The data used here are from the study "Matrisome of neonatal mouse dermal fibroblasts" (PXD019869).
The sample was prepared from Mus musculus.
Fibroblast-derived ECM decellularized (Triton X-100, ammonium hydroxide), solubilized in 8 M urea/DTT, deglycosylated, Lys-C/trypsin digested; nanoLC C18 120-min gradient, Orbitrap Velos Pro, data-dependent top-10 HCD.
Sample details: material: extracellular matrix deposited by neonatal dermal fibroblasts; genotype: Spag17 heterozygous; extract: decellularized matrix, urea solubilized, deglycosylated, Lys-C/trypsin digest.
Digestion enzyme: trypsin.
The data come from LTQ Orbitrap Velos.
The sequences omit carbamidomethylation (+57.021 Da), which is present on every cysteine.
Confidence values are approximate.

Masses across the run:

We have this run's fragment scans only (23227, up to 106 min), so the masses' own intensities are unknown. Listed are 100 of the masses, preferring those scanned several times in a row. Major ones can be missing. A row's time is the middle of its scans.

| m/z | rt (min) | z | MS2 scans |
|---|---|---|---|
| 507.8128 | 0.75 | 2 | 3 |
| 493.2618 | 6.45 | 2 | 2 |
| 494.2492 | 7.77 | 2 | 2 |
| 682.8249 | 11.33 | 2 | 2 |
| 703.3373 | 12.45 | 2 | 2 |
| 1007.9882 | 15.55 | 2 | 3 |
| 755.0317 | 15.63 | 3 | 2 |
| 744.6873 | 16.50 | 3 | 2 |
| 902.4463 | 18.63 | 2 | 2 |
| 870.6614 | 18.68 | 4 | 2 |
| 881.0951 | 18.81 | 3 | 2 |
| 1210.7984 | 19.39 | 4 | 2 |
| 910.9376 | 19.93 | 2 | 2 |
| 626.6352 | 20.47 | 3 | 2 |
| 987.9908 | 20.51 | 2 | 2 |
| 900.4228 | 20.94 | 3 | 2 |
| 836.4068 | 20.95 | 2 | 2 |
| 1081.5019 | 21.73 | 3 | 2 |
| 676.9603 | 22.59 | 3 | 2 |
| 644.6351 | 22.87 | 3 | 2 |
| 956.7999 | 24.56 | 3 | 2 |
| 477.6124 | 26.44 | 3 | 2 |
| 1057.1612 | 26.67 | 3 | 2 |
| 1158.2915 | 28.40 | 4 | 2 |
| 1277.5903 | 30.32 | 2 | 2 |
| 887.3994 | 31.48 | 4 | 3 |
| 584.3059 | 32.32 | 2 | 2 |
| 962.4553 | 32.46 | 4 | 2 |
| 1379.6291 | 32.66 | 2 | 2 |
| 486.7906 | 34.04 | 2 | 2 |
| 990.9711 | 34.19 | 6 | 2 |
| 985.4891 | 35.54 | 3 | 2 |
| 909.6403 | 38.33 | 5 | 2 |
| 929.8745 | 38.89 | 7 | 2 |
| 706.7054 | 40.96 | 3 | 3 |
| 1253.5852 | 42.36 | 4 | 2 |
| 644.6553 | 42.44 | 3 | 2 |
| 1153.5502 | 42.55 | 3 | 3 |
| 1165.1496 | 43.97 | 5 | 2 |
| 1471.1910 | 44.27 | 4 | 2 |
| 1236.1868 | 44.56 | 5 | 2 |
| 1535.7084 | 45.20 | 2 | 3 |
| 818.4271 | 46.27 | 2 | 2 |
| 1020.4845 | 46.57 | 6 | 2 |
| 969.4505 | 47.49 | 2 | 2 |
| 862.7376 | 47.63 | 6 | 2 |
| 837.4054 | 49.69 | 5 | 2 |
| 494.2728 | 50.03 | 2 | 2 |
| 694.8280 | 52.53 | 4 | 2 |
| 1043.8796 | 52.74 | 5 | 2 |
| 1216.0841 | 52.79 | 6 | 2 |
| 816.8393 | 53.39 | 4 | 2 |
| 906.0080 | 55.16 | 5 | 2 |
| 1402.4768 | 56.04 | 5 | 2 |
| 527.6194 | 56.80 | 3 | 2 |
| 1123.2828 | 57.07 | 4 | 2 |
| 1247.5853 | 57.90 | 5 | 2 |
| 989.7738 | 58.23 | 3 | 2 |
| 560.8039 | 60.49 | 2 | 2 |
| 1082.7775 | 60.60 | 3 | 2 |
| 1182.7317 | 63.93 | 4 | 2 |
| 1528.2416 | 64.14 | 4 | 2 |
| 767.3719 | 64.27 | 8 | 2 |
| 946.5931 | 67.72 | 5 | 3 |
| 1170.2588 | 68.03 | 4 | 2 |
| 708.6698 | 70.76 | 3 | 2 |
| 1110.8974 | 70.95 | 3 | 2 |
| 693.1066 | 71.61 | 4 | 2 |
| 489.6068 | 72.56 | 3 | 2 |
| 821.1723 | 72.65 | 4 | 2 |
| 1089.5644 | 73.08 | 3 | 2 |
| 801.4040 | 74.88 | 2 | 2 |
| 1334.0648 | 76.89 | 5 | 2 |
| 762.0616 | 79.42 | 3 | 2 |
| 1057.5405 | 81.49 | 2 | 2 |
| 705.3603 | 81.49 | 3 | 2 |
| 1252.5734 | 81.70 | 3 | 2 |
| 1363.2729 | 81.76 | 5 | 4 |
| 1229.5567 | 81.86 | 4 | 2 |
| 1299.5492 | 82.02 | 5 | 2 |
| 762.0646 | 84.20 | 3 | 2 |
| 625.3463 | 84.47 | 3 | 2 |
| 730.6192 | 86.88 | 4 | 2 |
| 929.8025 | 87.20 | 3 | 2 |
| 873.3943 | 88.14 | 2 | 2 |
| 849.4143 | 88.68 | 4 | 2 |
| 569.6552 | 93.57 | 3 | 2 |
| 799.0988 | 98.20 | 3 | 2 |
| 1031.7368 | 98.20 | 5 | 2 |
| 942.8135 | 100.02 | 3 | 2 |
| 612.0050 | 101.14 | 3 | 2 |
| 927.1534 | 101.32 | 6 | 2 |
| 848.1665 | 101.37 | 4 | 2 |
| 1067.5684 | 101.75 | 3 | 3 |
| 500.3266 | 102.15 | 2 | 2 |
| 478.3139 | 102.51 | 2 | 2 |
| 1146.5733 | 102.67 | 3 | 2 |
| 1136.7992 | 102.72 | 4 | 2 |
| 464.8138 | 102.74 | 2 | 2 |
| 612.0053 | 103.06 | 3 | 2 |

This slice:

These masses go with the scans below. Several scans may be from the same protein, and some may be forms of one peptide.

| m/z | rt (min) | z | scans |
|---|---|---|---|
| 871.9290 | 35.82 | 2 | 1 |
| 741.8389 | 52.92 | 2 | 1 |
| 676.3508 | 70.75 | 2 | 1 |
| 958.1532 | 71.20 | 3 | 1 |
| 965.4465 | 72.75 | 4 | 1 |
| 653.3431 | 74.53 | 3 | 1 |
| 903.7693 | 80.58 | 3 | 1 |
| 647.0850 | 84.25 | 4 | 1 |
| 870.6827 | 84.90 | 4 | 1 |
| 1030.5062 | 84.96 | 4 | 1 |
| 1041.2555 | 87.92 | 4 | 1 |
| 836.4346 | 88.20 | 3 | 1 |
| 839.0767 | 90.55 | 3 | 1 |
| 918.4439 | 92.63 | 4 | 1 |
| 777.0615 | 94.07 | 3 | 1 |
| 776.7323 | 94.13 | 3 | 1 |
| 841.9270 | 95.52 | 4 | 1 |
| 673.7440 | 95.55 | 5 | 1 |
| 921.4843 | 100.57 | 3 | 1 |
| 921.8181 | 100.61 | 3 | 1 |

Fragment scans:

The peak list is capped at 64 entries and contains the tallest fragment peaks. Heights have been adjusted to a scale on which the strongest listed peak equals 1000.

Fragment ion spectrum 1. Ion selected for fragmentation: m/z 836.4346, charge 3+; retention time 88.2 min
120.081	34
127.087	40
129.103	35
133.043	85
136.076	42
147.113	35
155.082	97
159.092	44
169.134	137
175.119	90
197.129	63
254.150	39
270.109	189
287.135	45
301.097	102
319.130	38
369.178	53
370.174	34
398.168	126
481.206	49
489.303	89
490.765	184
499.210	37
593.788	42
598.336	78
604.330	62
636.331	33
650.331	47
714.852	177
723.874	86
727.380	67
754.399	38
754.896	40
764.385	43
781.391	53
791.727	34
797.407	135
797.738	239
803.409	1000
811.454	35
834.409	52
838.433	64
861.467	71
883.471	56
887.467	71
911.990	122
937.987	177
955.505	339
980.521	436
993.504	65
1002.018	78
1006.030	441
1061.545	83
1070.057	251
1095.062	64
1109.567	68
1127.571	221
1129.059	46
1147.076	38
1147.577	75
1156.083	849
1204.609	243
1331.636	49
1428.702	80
Peptide candidates:
1. VPGDQTSTTIRELEPGVEYFIR 99%
Identified fragments:
imm F: 120.08
int(PG-28): 127.09
imm Y: 136.08
int(PG): 155.08
a(2): 169.13
y(1): 175.12
b(2): 197.13
b(3): 254.15
int(PGD): 270.11
b(4): 369.18
int(PGDQ): 398.17
y(8)(2+): 490.77
y(4): 598.34
y(5): 727.38
y(12)(2+): 754.40
y(12)(2+) 13C: 754.90
b(14)(2+): 764.39
y(21)(3+): 803.41
y(14)(2+): 861.47
y(7): 883.47
y(15)(2+): 911.99
y(16)(2+): 955.51
y(8): 980.52
y(17)(2+): 1006.03
y(18)-17(2+): 1061.55
y(18)(2+): 1070.06
y(9): 1109.57
y(19)(2+): 1127.57
y(20)-18(2+): 1147.08
y(20)-17(2+): 1147.58
y(20)(2+): 1156.08
y(21)(2+): 1204.61

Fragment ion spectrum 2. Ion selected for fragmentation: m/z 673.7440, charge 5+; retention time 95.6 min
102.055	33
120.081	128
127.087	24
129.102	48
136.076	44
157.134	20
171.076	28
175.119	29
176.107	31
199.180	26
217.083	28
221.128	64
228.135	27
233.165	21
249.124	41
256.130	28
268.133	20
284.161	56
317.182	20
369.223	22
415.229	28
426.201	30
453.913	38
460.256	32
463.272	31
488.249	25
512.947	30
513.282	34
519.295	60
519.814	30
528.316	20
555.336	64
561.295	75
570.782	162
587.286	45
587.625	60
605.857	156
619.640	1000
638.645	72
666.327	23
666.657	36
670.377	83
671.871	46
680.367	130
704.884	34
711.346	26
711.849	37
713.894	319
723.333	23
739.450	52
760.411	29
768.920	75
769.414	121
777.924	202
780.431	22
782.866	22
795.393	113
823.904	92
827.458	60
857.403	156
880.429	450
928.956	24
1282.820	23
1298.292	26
Peptide candidates:
1. FTTDLDSPREFTATEVQSETALLTWRPPR 90%
Identified fragments:
imm E: 102.06
imm F: 120.08
y(1): 175.12
a(2): 221.13
b(2): 249.12
y(3): 369.22
y(7)(2+): 463.27
y(8)(2+): 519.81
y(9)(2+): 555.34
y(10)(2+): 605.86
y(11)(2+): 670.38
y(12)-18(2+): 704.88
y(12)(2+): 713.89
y(13)-18(2+): 768.92
y(13)-17(2+): 769.41
y(13)(2+): 777.92
b(14)-18(2+): 782.87
y(14)(2+): 827.46

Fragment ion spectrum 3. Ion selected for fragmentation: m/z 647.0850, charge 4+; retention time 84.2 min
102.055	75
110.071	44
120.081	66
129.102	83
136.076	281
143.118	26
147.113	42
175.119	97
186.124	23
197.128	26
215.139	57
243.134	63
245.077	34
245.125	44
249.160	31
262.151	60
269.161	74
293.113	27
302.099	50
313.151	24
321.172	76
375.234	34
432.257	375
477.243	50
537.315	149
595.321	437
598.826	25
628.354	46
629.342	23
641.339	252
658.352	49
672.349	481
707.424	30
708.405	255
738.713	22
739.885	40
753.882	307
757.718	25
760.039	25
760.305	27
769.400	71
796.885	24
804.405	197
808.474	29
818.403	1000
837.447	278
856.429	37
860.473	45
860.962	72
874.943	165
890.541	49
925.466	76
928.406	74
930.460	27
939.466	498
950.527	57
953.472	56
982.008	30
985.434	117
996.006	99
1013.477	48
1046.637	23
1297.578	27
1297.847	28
Peptide candidates:
1. TRDITGLREATEYEIELYGISR 90%
Identified fragments:
imm E: 102.06
imm Y: 136.08
y(1): 175.12
int(IT-18): 197.13
int(IT): 215.14
int(EI): 243.13
y(2)-17: 245.13
y(2): 262.15
int(EY): 293.11
y(3): 375.23
y(4): 432.26
y(5): 595.32
b(11)-18(2+): 598.83
b(12)(2+): 672.35
y(6): 708.41
b(13)(2+): 753.88
b(21)(3+): 804.41
b(14)(2+): 818.40
y(7): 837.45
b(15)(2+): 874.94
b(16)-18(2+): 930.46
b(16)(2+): 939.47
y(8): 950.53
b(17)(2+): 996.01

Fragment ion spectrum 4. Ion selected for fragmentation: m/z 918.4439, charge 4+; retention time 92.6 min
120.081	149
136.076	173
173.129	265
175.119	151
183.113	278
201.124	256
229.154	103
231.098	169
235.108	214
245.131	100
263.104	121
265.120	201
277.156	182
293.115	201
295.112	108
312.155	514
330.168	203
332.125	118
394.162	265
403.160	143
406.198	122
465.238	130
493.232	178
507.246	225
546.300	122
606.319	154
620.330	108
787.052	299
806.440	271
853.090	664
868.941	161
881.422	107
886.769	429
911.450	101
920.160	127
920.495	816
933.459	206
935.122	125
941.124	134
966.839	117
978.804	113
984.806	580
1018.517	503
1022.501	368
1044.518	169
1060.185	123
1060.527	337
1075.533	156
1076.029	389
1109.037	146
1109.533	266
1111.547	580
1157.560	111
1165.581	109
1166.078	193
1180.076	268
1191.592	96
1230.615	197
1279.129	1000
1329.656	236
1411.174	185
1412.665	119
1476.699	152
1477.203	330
Peptide candidates:
1. VTEYLIMYTPTHADGLEMQFRVPGDQTSTTIR 90%
Identified fragments:
imm F: 120.08
imm Y: 136.08
a(2): 173.13
y(1): 175.12
b(2)-18: 183.11
b(2): 201.12
int(TE): 231.10
int(IM): 245.13
int(YT): 265.12
int(YL): 277.16
int(EY): 293.12
int(MY): 295.11
b(3)-18: 312.16
b(3): 330.17
int(TEY): 394.16
int(EYL): 406.20
a(4): 465.24
b(4): 493.23
int(TEYL): 507.25
b(5): 606.32
y(21)(3+): 787.05
y(7): 806.44
y(23)(3+): 853.09
y(15)(2+): 868.94
y(24)(3+): 886.77
y(16)(2+): 933.46
y(25)(3+): 941.12
y(26)(3+): 984.81
y(18)(2+): 1018.52
y(27)(3+): 1022.50
y(28)(3+): 1060.19
y(28)(3+) 13C: 1060.53
y(10): 1075.53
y(19)(2+): 1076.03
y(20)(2+): 1111.55
y(30)(3+): 1157.56
y(21)(2+): 1180.08
y(22)(2+): 1230.62
y(23)(2+): 1279.13
y(24)(2+): 1329.66
y(25)(2+): 1411.17
y(26)(2+): 1476.70
y(26)(2+) 13C: 1477.20

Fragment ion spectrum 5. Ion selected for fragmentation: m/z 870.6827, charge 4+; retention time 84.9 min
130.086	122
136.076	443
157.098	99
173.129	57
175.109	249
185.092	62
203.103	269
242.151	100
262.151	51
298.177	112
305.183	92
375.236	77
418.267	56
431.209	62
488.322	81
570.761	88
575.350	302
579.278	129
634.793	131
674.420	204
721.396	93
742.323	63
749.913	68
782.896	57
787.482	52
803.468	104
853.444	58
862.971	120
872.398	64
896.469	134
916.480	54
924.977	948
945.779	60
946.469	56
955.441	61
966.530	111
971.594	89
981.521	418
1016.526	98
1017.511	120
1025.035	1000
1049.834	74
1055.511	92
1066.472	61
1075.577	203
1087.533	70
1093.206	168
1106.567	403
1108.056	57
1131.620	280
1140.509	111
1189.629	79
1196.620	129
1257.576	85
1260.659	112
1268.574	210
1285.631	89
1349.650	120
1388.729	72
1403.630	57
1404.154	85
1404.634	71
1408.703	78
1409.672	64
Peptide candidates:
1. TTIDLTHEDNQYSIGNLRPDTEYEVSLISR 99%
Identified fragments:
imm Y: 136.08
a(2): 175.11
b(2)-18: 185.09
b(2): 203.10
y(2): 262.15
b(3)-18: 298.18
y(3): 375.24
b(4): 431.21
y(4): 488.32
b(10)(2+): 570.76
y(5): 575.35
b(11)(2+): 634.79
y(6): 674.42
y(13)(2+): 782.90
y(7): 803.47
y(15)(2+): 896.47
y(16)(2+): 924.98
y(24)(3+): 945.78
y(8): 966.53
y(17)(2+): 981.52
y(18)-17(2+): 1016.53
y(18)(2+): 1025.04
y(27)(3+): 1055.51
y(28)(3+): 1093.21
y(19)(2+): 1106.57
b(10): 1140.51
y(10): 1196.62
b(22)(2+): 1257.58
b(11): 1268.57
y(23)(2+): 1349.65
b(24)(2+): 1403.63
y(12): 1408.70
y(24)-17(2+): 1409.67

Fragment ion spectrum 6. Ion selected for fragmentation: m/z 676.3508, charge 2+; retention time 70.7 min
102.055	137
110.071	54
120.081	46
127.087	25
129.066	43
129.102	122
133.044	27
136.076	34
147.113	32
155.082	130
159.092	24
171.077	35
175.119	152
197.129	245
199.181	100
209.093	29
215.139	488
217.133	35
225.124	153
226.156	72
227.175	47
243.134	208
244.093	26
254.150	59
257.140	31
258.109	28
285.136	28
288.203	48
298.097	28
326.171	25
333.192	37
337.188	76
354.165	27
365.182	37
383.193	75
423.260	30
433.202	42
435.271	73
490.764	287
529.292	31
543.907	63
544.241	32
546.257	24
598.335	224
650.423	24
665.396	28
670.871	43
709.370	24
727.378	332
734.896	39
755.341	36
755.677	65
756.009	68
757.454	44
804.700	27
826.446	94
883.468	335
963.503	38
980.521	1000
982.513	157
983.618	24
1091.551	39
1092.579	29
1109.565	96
Compared with scan 1, this peptide measures about 1155.59 Da lighter. Shared peaks include that scan's y(1), y(4), y(5), y(7), y(8), y(8)(2+) and y(9).
Peptide candidates:
1. ELEPGVEYFIR 99%
Identified fragments:
a(1): 102.06
imm F: 120.08
int(PG-28): 127.09
imm Y: 136.08
int(PG): 155.08
y(1): 175.12
a(2): 215.14
b(2)-18: 225.12
b(2): 243.13
int(PGV): 254.15
y(2): 288.20
b(3)-18: 354.17
int(EPGV): 383.19
y(3): 435.27
y(8)(2+): 490.76
int(PGVEY): 546.26
y(4): 598.34
y(5)-18: 709.37
y(5): 727.38
y(6): 826.45
y(7): 883.47
y(8)-17: 963.50
y(8): 980.52
y(9)-18: 1091.55
y(9): 1109.57

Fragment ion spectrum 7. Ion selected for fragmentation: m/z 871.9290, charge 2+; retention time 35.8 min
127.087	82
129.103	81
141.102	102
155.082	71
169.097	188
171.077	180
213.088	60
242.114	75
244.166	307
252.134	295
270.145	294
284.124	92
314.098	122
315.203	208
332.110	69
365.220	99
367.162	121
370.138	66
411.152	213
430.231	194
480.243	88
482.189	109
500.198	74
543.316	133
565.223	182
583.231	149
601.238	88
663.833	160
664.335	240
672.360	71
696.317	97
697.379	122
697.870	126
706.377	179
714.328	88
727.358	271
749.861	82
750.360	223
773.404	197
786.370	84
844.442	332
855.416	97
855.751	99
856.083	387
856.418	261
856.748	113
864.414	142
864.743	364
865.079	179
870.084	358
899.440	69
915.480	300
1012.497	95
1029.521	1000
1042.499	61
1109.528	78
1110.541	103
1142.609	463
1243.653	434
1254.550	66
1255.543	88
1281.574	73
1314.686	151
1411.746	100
Peptide candidates:
1. ESDPATINAATEIDAPK 99%
Identified fragments:
y(1)-18: 129.10
int(PA-28): 141.10
int(PA): 169.10
int(DP): 213.09
y(2): 244.17
int(PAT-18): 252.13
int(PAT): 270.15
int(DPA): 284.12
b(3)-18: 314.10
y(3): 315.20
b(3): 332.11
b(4)-18: 411.15
y(4): 430.23
b(5)-18: 482.19
b(5): 500.20
y(5): 543.32
b(6)-18: 583.23
y(6): 672.36
b(7)-18: 696.32
y(14)(2+): 706.38
b(7): 714.33
y(7): 773.40
y(8): 844.44
y(9): 915.48
y(10)-17: 1012.50
y(10): 1029.52
y(11): 1142.61
y(12): 1243.65
y(13): 1314.69
y(14): 1411.75

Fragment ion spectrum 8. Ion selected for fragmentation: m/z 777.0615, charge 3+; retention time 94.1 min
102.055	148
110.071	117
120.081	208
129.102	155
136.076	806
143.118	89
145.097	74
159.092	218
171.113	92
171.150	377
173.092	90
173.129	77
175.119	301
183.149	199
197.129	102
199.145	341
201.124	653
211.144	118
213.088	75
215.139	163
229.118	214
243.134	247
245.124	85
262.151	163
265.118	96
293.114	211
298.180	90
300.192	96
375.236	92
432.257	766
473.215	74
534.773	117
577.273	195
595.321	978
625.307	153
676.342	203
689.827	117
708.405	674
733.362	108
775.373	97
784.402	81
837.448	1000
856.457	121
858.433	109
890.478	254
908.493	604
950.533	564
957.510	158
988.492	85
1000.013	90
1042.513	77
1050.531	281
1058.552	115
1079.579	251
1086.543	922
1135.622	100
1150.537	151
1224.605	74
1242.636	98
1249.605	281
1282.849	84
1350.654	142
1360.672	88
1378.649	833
Peptide candidates:
1. DITGLREATEYEIELYGISR picked at isotope +1 99%
Identified fragments:
imm E: 102.06
imm Y: 136.08
int(GL-28): 143.12
int(AT-28): 145.10
int(GL): 171.11
int(AT): 173.09
y(1): 175.12
int(IT-18): 197.13
a(2): 201.12
int(IT): 215.14
b(2): 229.12
int(EI): 243.13
y(2)-17: 245.12
y(2): 262.15
int(EY-28): 265.12
int(EY): 293.11
y(3): 375.24
y(4): 432.26
b(10)-18(2+): 534.77
y(5): 595.32
b(11)(2+): 625.31
b(12)(2+): 689.83
y(6): 708.41
y(7): 837.45
b(8): 856.46
b(15)-18(2+): 858.43
y(8): 950.53
y(17)(2+): 1000.01
y(18)(2+): 1050.53
a(10): 1058.55
y(9): 1079.58
b(10): 1086.54
y(10): 1242.64
b(11): 1249.61
a(12): 1350.65
b(12): 1378.65

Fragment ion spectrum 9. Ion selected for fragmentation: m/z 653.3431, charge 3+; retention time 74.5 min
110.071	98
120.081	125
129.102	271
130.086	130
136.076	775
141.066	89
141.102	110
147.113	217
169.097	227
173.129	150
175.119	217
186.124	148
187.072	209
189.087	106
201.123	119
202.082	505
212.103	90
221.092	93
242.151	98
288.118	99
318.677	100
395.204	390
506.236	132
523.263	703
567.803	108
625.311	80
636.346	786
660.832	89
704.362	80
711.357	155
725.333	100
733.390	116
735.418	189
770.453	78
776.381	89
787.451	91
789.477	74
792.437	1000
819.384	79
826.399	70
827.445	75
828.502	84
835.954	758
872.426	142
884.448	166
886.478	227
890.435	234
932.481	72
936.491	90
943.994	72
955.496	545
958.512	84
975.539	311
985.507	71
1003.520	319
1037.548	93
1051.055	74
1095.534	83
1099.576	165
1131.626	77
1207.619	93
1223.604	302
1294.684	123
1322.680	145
Peptide candidates:
1. ADTPYRVSIYGVIQGYR 99%
Identified fragments:
imm Y: 136.08
int(SI-28): 173.13
y(1): 175.12
b(2): 187.07
int(SI): 201.12
int(YG): 221.09
int(IQ): 242.15
b(3): 288.12
y(5)(2+): 318.68
y(3): 395.20
y(4)-17: 506.24
y(4): 523.26
y(5): 636.35
y(6): 735.42
y(7): 792.44
y(14)-17(2+): 827.45
y(14)(2+): 835.95
b(8)-18: 872.43
y(15)(2+): 886.48
b(8): 890.44
y(16)(2+): 943.99
y(8): 955.50
b(9)-18: 985.51
b(9): 1003.52
b(11): 1223.60
a(12): 1294.68
b(12): 1322.68

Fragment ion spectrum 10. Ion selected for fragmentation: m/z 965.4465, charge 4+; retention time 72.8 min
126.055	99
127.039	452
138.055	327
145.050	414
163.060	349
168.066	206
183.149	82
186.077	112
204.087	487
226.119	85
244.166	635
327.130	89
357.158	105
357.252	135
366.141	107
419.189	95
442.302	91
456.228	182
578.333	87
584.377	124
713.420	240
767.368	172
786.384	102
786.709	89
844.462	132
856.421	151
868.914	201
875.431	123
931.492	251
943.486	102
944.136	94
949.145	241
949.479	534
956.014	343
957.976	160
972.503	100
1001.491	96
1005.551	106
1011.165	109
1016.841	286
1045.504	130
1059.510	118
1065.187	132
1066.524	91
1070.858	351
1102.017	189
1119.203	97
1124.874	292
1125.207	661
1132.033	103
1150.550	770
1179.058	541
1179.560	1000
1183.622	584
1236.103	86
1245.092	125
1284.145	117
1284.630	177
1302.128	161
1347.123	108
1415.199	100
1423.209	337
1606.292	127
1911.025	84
Peptide candidates:
1. FDRYRLN(HexNAc2Hex5)YSLPTGQSMEVQLPK 90%
Identified fragments:
ox HexNAc fragment: 138.06
ox HexNAc-2H2O: 168.07
ox HexNAc-H2O: 186.08
ox HexNAc: 204.09
y(2): 244.17
y(3): 357.25
ox HexHexNAc: 366.14
y(5): 584.38
y(6): 713.42
y(7): 844.46
y(8): 931.49
Y1(3+): 949.15
Y1(3+) 13C: 949.48
Y2(3+): 1016.84
Y3(3+): 1070.86
Y4(3+): 1124.87
Y4(3+) 13C: 1125.21
Y1(2+): 1423.21

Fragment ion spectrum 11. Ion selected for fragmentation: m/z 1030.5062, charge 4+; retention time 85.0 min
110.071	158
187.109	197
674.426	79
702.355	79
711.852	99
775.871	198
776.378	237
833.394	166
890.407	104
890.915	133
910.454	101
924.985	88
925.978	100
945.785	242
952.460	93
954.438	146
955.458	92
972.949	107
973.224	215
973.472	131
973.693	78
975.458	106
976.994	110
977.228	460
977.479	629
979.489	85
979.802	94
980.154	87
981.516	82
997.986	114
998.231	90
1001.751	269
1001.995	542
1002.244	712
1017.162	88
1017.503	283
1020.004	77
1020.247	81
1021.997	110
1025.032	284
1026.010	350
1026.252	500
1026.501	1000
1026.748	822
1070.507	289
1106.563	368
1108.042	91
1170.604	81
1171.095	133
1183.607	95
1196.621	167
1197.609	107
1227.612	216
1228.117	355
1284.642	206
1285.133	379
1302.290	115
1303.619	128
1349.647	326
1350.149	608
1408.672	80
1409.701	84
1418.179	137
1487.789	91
Against scan 5, this peptide measures about 639.29 Da heavier. Recurring here: that scan's y(6), y(10), y(16)(2+), y(17)(2+), y(18)(2+), y(19)(2+), y(23)(2+) and y(24)(3+). Moved by the same mass, divided by the ion's charge: that scan's b(4) to 1070.51 (b(10) here), b(10)(2+) to 890.41 (b(16)(2+) here), b(11)(2+) to 954.44 (b(17)(2+) here).
Peptide candidates:
1. DVPGDRTTIDLTHEDNQYSIGNLRPDTEYEVSLISR 90%
Identified fragments:
imm H: 110.07
a(2): 187.11
y(6): 674.43
b(13)-18(2+): 702.36
b(14)(2+): 775.87
b(14)(2+) 13C: 776.38
b(15)(2+): 833.39
b(16)(2+): 890.41
b(16)(2+) 13C: 890.92
y(16)(2+): 924.99
y(24)(3+): 945.79
b(17)(2+): 954.44
y(25)(3+): 979.49
y(17)(2+): 981.52
y(26)(3+): 1017.16
y(26)(3+) 13C: 1017.50
y(18)(2+): 1025.03
precursor-18(4+): 1026.01
precursor-17(4+): 1026.25
precursor-17(4+) 13C: 1026.50
precursor-17(4+) 13C2: 1026.75
b(10): 1070.51
y(19)(2+): 1106.56
y(20)(2+): 1170.60
b(11): 1183.61
y(10): 1196.62
y(21)(2+): 1227.61
y(21)(2+) 13C: 1228.12
b(12): 1284.64
y(22)(2+): 1285.13
y(34)(3+): 1302.29
y(23)(2+): 1349.65
y(23)(2+) 13C: 1350.15
y(12): 1408.67
y(24)(2+): 1418.18

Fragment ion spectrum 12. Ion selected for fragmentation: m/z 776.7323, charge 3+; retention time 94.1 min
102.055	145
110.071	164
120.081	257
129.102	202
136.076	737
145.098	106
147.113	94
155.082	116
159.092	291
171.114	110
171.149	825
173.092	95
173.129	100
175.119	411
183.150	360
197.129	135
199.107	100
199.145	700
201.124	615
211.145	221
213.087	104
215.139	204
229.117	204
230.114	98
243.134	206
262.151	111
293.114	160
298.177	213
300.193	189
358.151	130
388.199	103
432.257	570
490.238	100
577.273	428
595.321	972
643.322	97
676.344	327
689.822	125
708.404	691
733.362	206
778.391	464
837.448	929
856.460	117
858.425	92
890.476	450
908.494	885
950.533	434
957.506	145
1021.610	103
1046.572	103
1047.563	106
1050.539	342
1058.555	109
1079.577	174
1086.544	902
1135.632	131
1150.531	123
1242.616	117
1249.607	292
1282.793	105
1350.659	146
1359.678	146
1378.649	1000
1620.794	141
Against scan 3, the neutral mass is about 257.14 Da lighter. Recurring here: scan 3's y(1), y(2), y(4), y(5), y(6), y(7) and y(8). Shifted by that mass, divided by the ion's charge: scan 3's b(14)(2+) to 689.82 (b(12)(2+) here).
Peptide candidates:
1. DITGLREATEYEIELYGISR 99%
Identified fragments:
imm E: 102.06
imm Y: 136.08
int(AT-28): 145.10
int(AT-18): 155.08
int(GL): 171.11
int(AT): 173.09
y(1): 175.12
int(IT-18): 197.13
a(2): 201.12
int(IT): 215.14
b(2): 229.12
int(EI): 243.13
y(2): 262.15
int(EY): 293.11
y(4): 432.26
y(5): 595.32
b(12)(2+): 689.82
y(6): 708.40
y(7): 837.45
b(8): 856.46
b(15)-18(2+): 858.43
y(8): 950.53
b(9): 957.51
y(18)(2+): 1050.54
a(10): 1058.56
y(9): 1079.58
b(10): 1086.54
b(11): 1249.61
a(12): 1350.66
b(12): 1378.65

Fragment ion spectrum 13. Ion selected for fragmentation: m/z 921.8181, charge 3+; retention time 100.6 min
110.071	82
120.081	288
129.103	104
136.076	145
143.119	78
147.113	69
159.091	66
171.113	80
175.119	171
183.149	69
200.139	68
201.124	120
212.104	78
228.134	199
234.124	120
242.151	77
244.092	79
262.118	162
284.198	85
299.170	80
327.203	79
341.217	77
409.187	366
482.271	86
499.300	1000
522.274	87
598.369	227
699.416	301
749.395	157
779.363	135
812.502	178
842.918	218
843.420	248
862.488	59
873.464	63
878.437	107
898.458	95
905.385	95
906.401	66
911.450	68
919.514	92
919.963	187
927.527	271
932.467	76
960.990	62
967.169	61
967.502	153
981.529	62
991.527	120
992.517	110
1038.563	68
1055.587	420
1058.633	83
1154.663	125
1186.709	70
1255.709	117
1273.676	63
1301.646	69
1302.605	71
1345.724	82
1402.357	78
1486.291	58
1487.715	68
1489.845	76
Peptide candidates:
1. NFFIQVLEADTTQTVQN(deam)LTVPGGLR picked at isotope +1 90%
Identified fragments:
imm F: 120.08
int(GL-28): 143.12
int(GL): 171.11
y(1): 175.12
int(QV-28): 200.14
int(TV): 201.12
int(PGG): 212.10
int(QV): 228.13
a(2): 234.12
int(IQ): 242.15
int(QN(deam)): 244.09
b(2): 262.12
int(IQV): 341.22
b(3): 409.19
y(5)-17: 482.27
y(5): 499.30
b(4): 522.27
y(6): 598.37
y(7): 699.42
b(6): 749.40
y(8): 812.50
b(7): 862.49
y(9): 927.53
b(8): 991.53
y(10)-17: 1038.56
y(10): 1055.59
y(11): 1154.66
y(12): 1255.71

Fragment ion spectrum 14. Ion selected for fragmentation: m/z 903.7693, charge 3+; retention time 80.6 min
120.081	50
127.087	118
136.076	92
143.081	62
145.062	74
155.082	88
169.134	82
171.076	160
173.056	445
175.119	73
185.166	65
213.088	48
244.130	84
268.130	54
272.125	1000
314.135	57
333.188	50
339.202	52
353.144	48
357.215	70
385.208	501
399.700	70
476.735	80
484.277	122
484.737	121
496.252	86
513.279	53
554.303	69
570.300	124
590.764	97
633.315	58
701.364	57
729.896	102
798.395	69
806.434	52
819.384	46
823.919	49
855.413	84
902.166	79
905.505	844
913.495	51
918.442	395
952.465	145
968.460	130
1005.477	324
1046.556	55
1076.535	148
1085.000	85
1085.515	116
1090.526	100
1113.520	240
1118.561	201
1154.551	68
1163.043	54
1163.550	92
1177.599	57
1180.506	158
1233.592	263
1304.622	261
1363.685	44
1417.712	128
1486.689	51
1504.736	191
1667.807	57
Peptide candidates:
1. (carb)-EVIVGPDTTSYSLADLSPSTHYSAR 90%
Identified fragments:
int(GP-28): 127.09
imm Y: 136.08
a(1): 145.06
int(GP): 155.08
b(1): 173.06
y(1): 175.12
int(PD): 213.09
a(2): 244.13
b(2): 272.13
int(PDT): 314.14
y(3): 333.19
a(3): 357.22
b(3): 385.21
b(4): 484.28
y(4): 496.25
y(5): 633.32
y(8): 918.44
y(9): 1005.48
y(20)(2+): 1085.00
y(21)(2+): 1113.52
y(10): 1118.56
y(22)-17(2+): 1154.55
y(22)(2+): 1163.04
y(22)(2+) 13C: 1163.55
y(11): 1233.59
y(12): 1304.62
y(13): 1417.71
y(14): 1504.74
y(15): 1667.81

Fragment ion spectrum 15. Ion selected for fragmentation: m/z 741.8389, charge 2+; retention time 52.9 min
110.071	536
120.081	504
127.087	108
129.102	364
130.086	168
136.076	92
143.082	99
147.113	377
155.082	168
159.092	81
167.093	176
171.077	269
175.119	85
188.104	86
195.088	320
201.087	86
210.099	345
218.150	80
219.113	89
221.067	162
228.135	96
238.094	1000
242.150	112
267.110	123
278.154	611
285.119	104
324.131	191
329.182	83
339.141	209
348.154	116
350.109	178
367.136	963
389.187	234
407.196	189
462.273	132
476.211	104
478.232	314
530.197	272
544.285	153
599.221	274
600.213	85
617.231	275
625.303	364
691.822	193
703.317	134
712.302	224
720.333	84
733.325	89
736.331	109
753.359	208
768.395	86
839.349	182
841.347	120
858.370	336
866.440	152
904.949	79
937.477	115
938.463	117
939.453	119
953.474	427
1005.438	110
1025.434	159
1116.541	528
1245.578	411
Peptide candidates:
1. (carb)-GHEYSIQFAEMK 90%
Identified fragments:
imm H: 110.07
imm F: 120.08
y(1)-18: 129.10
y(1)-17: 130.09
imm Y: 136.08
y(1): 147.11
int(AE): 201.09
a(2): 210.10
int(FA): 219.11
b(2): 238.09
int(IQ): 242.15
int(HE): 267.11
y(2): 278.15
int(SIQ): 329.18
a(3): 339.14
int(FAE): 348.15
b(3): 367.14
y(3)-18: 389.19
y(3): 407.20
int(QFAE): 476.21
y(4): 478.23
b(4): 530.20
b(5)-18: 599.22
b(5): 617.23
y(5): 625.30
y(11)(2+): 691.82
b(6)-18: 712.30
precursor-17(2+): 733.33
y(6)-17: 736.33
y(6): 753.36
b(7)-17: 841.35
b(7): 858.37
y(7): 866.44
y(8): 953.47
b(8): 1005.44
y(9): 1116.54
y(10): 1245.58

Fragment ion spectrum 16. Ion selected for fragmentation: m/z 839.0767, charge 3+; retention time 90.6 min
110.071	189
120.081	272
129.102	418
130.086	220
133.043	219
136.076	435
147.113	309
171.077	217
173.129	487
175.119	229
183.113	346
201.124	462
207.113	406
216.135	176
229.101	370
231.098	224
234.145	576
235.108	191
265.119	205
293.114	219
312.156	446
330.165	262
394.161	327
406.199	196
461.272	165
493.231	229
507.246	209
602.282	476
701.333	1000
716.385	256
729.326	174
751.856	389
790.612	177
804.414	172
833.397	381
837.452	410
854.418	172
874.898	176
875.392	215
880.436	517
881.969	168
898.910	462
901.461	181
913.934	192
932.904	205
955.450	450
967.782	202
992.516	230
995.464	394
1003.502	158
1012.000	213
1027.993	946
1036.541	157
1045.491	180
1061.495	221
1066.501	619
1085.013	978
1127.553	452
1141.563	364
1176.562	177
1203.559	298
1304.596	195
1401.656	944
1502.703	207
Against scan 4, this peptide measures about 1155.54 Da lighter. Shared peaks include that scan's b(2), b(3), b(4) and y(1). Shifted by that mass, divided by the ion's charge: that scan's y(25)(2+) to 833.40 (y(14)(2+) here), y(26)(2+) to 898.91 (y(15)(2+) here).
Peptide candidates:
1. VTEYLIMYTPTHADGLEMQFR 99%
Identified fragments:
imm H: 110.07
imm F: 120.08
imm Y: 136.08
a(2): 173.13
y(1): 175.12
b(2)-18: 183.11
b(2): 201.12
int(TE): 231.10
int(YT): 265.12
int(EY): 293.11
b(3)-18: 312.16
b(3): 330.17
int(TEY): 394.16
int(EYL): 406.20
b(4): 493.23
int(TEYL): 507.25
y(10)(2+): 602.28
y(12)(2+): 701.33
y(13)(2+): 751.86
y(14)(2+): 833.40
y(7): 880.44
y(15)(2+): 898.91
y(16)(2+): 955.45
y(8): 995.46
y(17)(2+): 1012.00
y(9): 1066.50
y(18)-17(2+): 1085.01
y(10): 1203.56
y(11): 1304.60
y(12): 1401.66
y(13): 1502.70

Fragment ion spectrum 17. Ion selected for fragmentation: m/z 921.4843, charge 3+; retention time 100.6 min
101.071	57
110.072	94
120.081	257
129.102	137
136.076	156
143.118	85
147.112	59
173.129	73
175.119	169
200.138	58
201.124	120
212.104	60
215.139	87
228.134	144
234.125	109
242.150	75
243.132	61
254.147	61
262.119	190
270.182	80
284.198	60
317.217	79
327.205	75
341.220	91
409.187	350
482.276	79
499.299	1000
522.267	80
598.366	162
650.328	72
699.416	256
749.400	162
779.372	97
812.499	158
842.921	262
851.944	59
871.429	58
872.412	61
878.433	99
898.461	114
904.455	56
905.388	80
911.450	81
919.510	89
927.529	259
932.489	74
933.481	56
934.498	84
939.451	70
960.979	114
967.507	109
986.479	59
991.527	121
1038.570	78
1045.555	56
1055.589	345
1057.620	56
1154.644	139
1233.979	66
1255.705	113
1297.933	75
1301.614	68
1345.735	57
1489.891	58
Peptide candidates:
1. NFFIQVLEADTTQTVQN(deam)LTVPGGLR 98%
Identified fragments:
imm Q: 101.07
imm F: 120.08
int(TV-28): 173.13
y(1): 175.12
int(QV-28): 200.14
int(TV): 201.12
int(PGG): 212.10
int(LT): 215.14
int(QV): 228.13
a(2): 234.13
int(IQ): 242.15
int(LE): 243.13
b(2): 262.12
int(IQV): 341.22
b(3): 409.19
y(5)-17: 482.28
y(5): 499.30
b(4): 522.27
y(6): 598.37
b(5): 650.33
y(7): 699.42
b(6): 749.40
y(8): 812.50
y(9): 927.53
b(8): 991.53
y(10): 1055.59
y(11): 1154.64
y(12): 1255.71

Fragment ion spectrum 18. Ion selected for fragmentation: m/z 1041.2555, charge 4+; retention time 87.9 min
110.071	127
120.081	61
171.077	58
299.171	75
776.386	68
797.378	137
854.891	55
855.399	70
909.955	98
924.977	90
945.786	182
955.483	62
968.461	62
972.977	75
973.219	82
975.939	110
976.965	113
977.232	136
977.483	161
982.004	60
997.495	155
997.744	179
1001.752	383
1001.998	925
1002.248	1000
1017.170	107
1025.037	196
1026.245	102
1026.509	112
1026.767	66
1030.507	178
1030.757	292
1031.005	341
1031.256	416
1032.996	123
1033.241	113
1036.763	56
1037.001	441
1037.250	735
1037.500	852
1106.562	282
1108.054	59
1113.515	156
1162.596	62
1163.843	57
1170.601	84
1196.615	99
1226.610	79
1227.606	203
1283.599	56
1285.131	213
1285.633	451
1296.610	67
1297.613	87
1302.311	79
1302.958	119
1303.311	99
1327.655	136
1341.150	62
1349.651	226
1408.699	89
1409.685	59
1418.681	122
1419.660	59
Peptide candidates: unknown

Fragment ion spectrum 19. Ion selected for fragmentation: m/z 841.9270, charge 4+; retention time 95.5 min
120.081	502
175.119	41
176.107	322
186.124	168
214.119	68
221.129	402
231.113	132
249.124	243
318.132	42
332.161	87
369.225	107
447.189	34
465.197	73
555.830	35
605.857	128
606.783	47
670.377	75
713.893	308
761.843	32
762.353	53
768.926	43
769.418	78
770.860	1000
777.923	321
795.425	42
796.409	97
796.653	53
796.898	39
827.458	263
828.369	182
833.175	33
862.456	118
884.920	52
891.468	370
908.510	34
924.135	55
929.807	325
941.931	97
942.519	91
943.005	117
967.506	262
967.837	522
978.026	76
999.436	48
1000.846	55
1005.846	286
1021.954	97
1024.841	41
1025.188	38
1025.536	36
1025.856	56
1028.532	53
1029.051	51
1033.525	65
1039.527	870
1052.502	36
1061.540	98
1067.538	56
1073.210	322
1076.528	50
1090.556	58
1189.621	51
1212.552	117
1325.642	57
Same neutral mass as scan 2, in a different charge state and at about the same time. The peaks in common include that scan's b(2), y(1), y(3), y(10)(2+), y(11)(2+), y(12)(2+), y(13)(2+) and y(14)(2+).
Peptide candidates:
1. FTTDLDSPREFTATEVQSETALLTWRPPR 99%
Identified fragments:
imm F: 120.08
y(1): 175.12
a(2): 221.13
b(2)-18: 231.11
b(2): 249.12
int(TTD): 318.13
b(3)-18: 332.16
y(3): 369.23
b(4)-18: 447.19
b(4): 465.20
y(10)(2+): 605.86
y(11)(2+): 670.38
y(12)(2+): 713.89
y(13)-18(2+): 768.93
y(13)-17(2+): 769.42
y(13)(2+): 777.92
y(6)-17: 795.43
y(14)(2+): 827.46
y(22)(3+): 862.46
y(23)(3+): 891.47
y(7)-17: 908.51
y(24)(3+): 929.81
y(25)(3+): 967.51
y(25)(3+) 13C: 967.84
y(17)(2+): 978.03
y(26)(3+): 1005.85
y(27)(3+): 1039.53
y(28)(3+): 1073.21

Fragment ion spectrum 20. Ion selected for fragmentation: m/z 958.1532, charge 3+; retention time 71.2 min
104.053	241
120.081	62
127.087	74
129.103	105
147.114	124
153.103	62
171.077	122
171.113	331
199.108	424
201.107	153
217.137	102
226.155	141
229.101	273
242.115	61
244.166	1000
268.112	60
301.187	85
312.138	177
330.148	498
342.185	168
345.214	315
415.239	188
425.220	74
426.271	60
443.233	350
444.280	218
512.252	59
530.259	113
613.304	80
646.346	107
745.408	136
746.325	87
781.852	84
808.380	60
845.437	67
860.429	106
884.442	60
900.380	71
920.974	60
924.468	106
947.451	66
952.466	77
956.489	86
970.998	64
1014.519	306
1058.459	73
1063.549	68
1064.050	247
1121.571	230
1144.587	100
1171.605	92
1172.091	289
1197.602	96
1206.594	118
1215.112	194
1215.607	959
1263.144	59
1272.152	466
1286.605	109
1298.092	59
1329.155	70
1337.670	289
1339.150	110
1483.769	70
Peptide candidates:
1. TPMLSTDVSTAREPEIGNLN(deam)VSDVTPK 90%
2. TPMLSTDVSTAREPEIGN(deam)LNVSDVTPK 5%
The site of the modification is ambiguous.
Identified fragments (top candidate):
imm M: 104.05
y(1)-18: 129.10
y(1): 147.11
a(2): 171.11
b(2): 199.11
int(PM-28): 201.11
y(2)-18: 226.16
int(PM): 229.10
y(2): 244.17
b(3)-18: 312.14
b(3): 330.15
int(PML): 342.19
y(3): 345.21
a(4): 415.24
b(4)-18: 425.22
y(4)-18: 426.27
b(4): 443.23
y(4): 444.28
b(5)-18: 512.25
b(5): 530.26
b(6)-18: 613.30
y(6): 646.35
y(7): 745.41
b(15)(2+): 808.38
y(8): 860.43
b(17)-18(2+): 884.44
y(26)(3+): 924.47
precursor-17(3+): 952.47
y(9)-17: 956.49
y(18)(2+): 971.00
y(19)(2+): 1014.52
y(20)(2+): 1064.05
y(21)(2+): 1121.57
y(11): 1144.59
y(22)(2+): 1172.09
y(23)-18(2+): 1206.59
y(23)(2+): 1215.61
y(24)-18(2+): 1263.14
y(24)(2+): 1272.15
y(25)-17(2+): 1329.16
y(25)(2+): 1337.67
y(14): 1483.77

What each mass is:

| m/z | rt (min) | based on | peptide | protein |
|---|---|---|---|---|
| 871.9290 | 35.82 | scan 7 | ESDPATINAATEIDAPK | Tnc |
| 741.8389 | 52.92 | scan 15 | (carb)-GHEYSIQFAEMK | Tnc |
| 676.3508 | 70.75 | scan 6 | ELEPGVEYFIR | Tnc |
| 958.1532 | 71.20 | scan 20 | TPMLSTDVSTAREPEIGNLN(deam)VSDVTPK (site uncertain) | Tnc |
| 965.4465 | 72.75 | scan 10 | FDRYRLN(HexNAc2Hex5)YSLPTGQSMEVQLPK | Tnc |
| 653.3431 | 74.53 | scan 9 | ADTPYRVSIYGVIQGYR | Tnc |
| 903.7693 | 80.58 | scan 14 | (carb)-EVIVGPDTTSYSLADLSPSTHYSAR | Tnc |
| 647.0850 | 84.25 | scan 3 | TRDITGLREATEYEIELYGISR | Tnc |
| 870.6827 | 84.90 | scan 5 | TTIDLTHEDNQYSIGNLRPDTEYEVSLISR | Tnc |
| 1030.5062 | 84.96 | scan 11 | DVPGDRTTIDLTHEDNQYSIGNLRPDTEYEVSLISR | Tnc |
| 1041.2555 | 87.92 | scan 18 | unknown | - |
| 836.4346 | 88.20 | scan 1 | VPGDQTSTTIRELEPGVEYFIR | Tnc |
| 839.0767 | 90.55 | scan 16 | VTEYLIMYTPTHADGLEMQFR | Tnc |
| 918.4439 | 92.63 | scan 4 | VTEYLIMYTPTHADGLEMQFRVPGDQTSTTIR | Tnc |
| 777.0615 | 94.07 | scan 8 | DITGLREATEYEIELYGISR picked at isotope +1 | Tnc |
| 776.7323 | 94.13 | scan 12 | DITGLREATEYEIELYGISR | Tnc |
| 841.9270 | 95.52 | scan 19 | FTTDLDSPREFTATEVQSETALLTWRPPR | Tnc |
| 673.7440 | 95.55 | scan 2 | FTTDLDSPREFTATEVQSETALLTWRPPR | Tnc |
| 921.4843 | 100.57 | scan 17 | NFFIQVLEADTTQTVQN(deam)LTVPGGLR | Tnc |
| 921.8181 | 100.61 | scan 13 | NFFIQVLEADTTQTVQN(deam)LTVPGGLR picked at isotope +1 | Tnc |

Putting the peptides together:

- Scans 1, 2, 3, 4, 5, 6, 7, 8, 9, 10, 11, 12, 13, 14, 15, 16, 17, 19 and 20: 16 peptides of Tenascin (Tnc, Q80YX1). These scans cover residues 649-691, 841-876, 973-989, 1012-1033, 1194-1218, 1318-1361, 1583-1604, 1792-1820, 1839-1863 and 2083-2094 of its 2110 residues.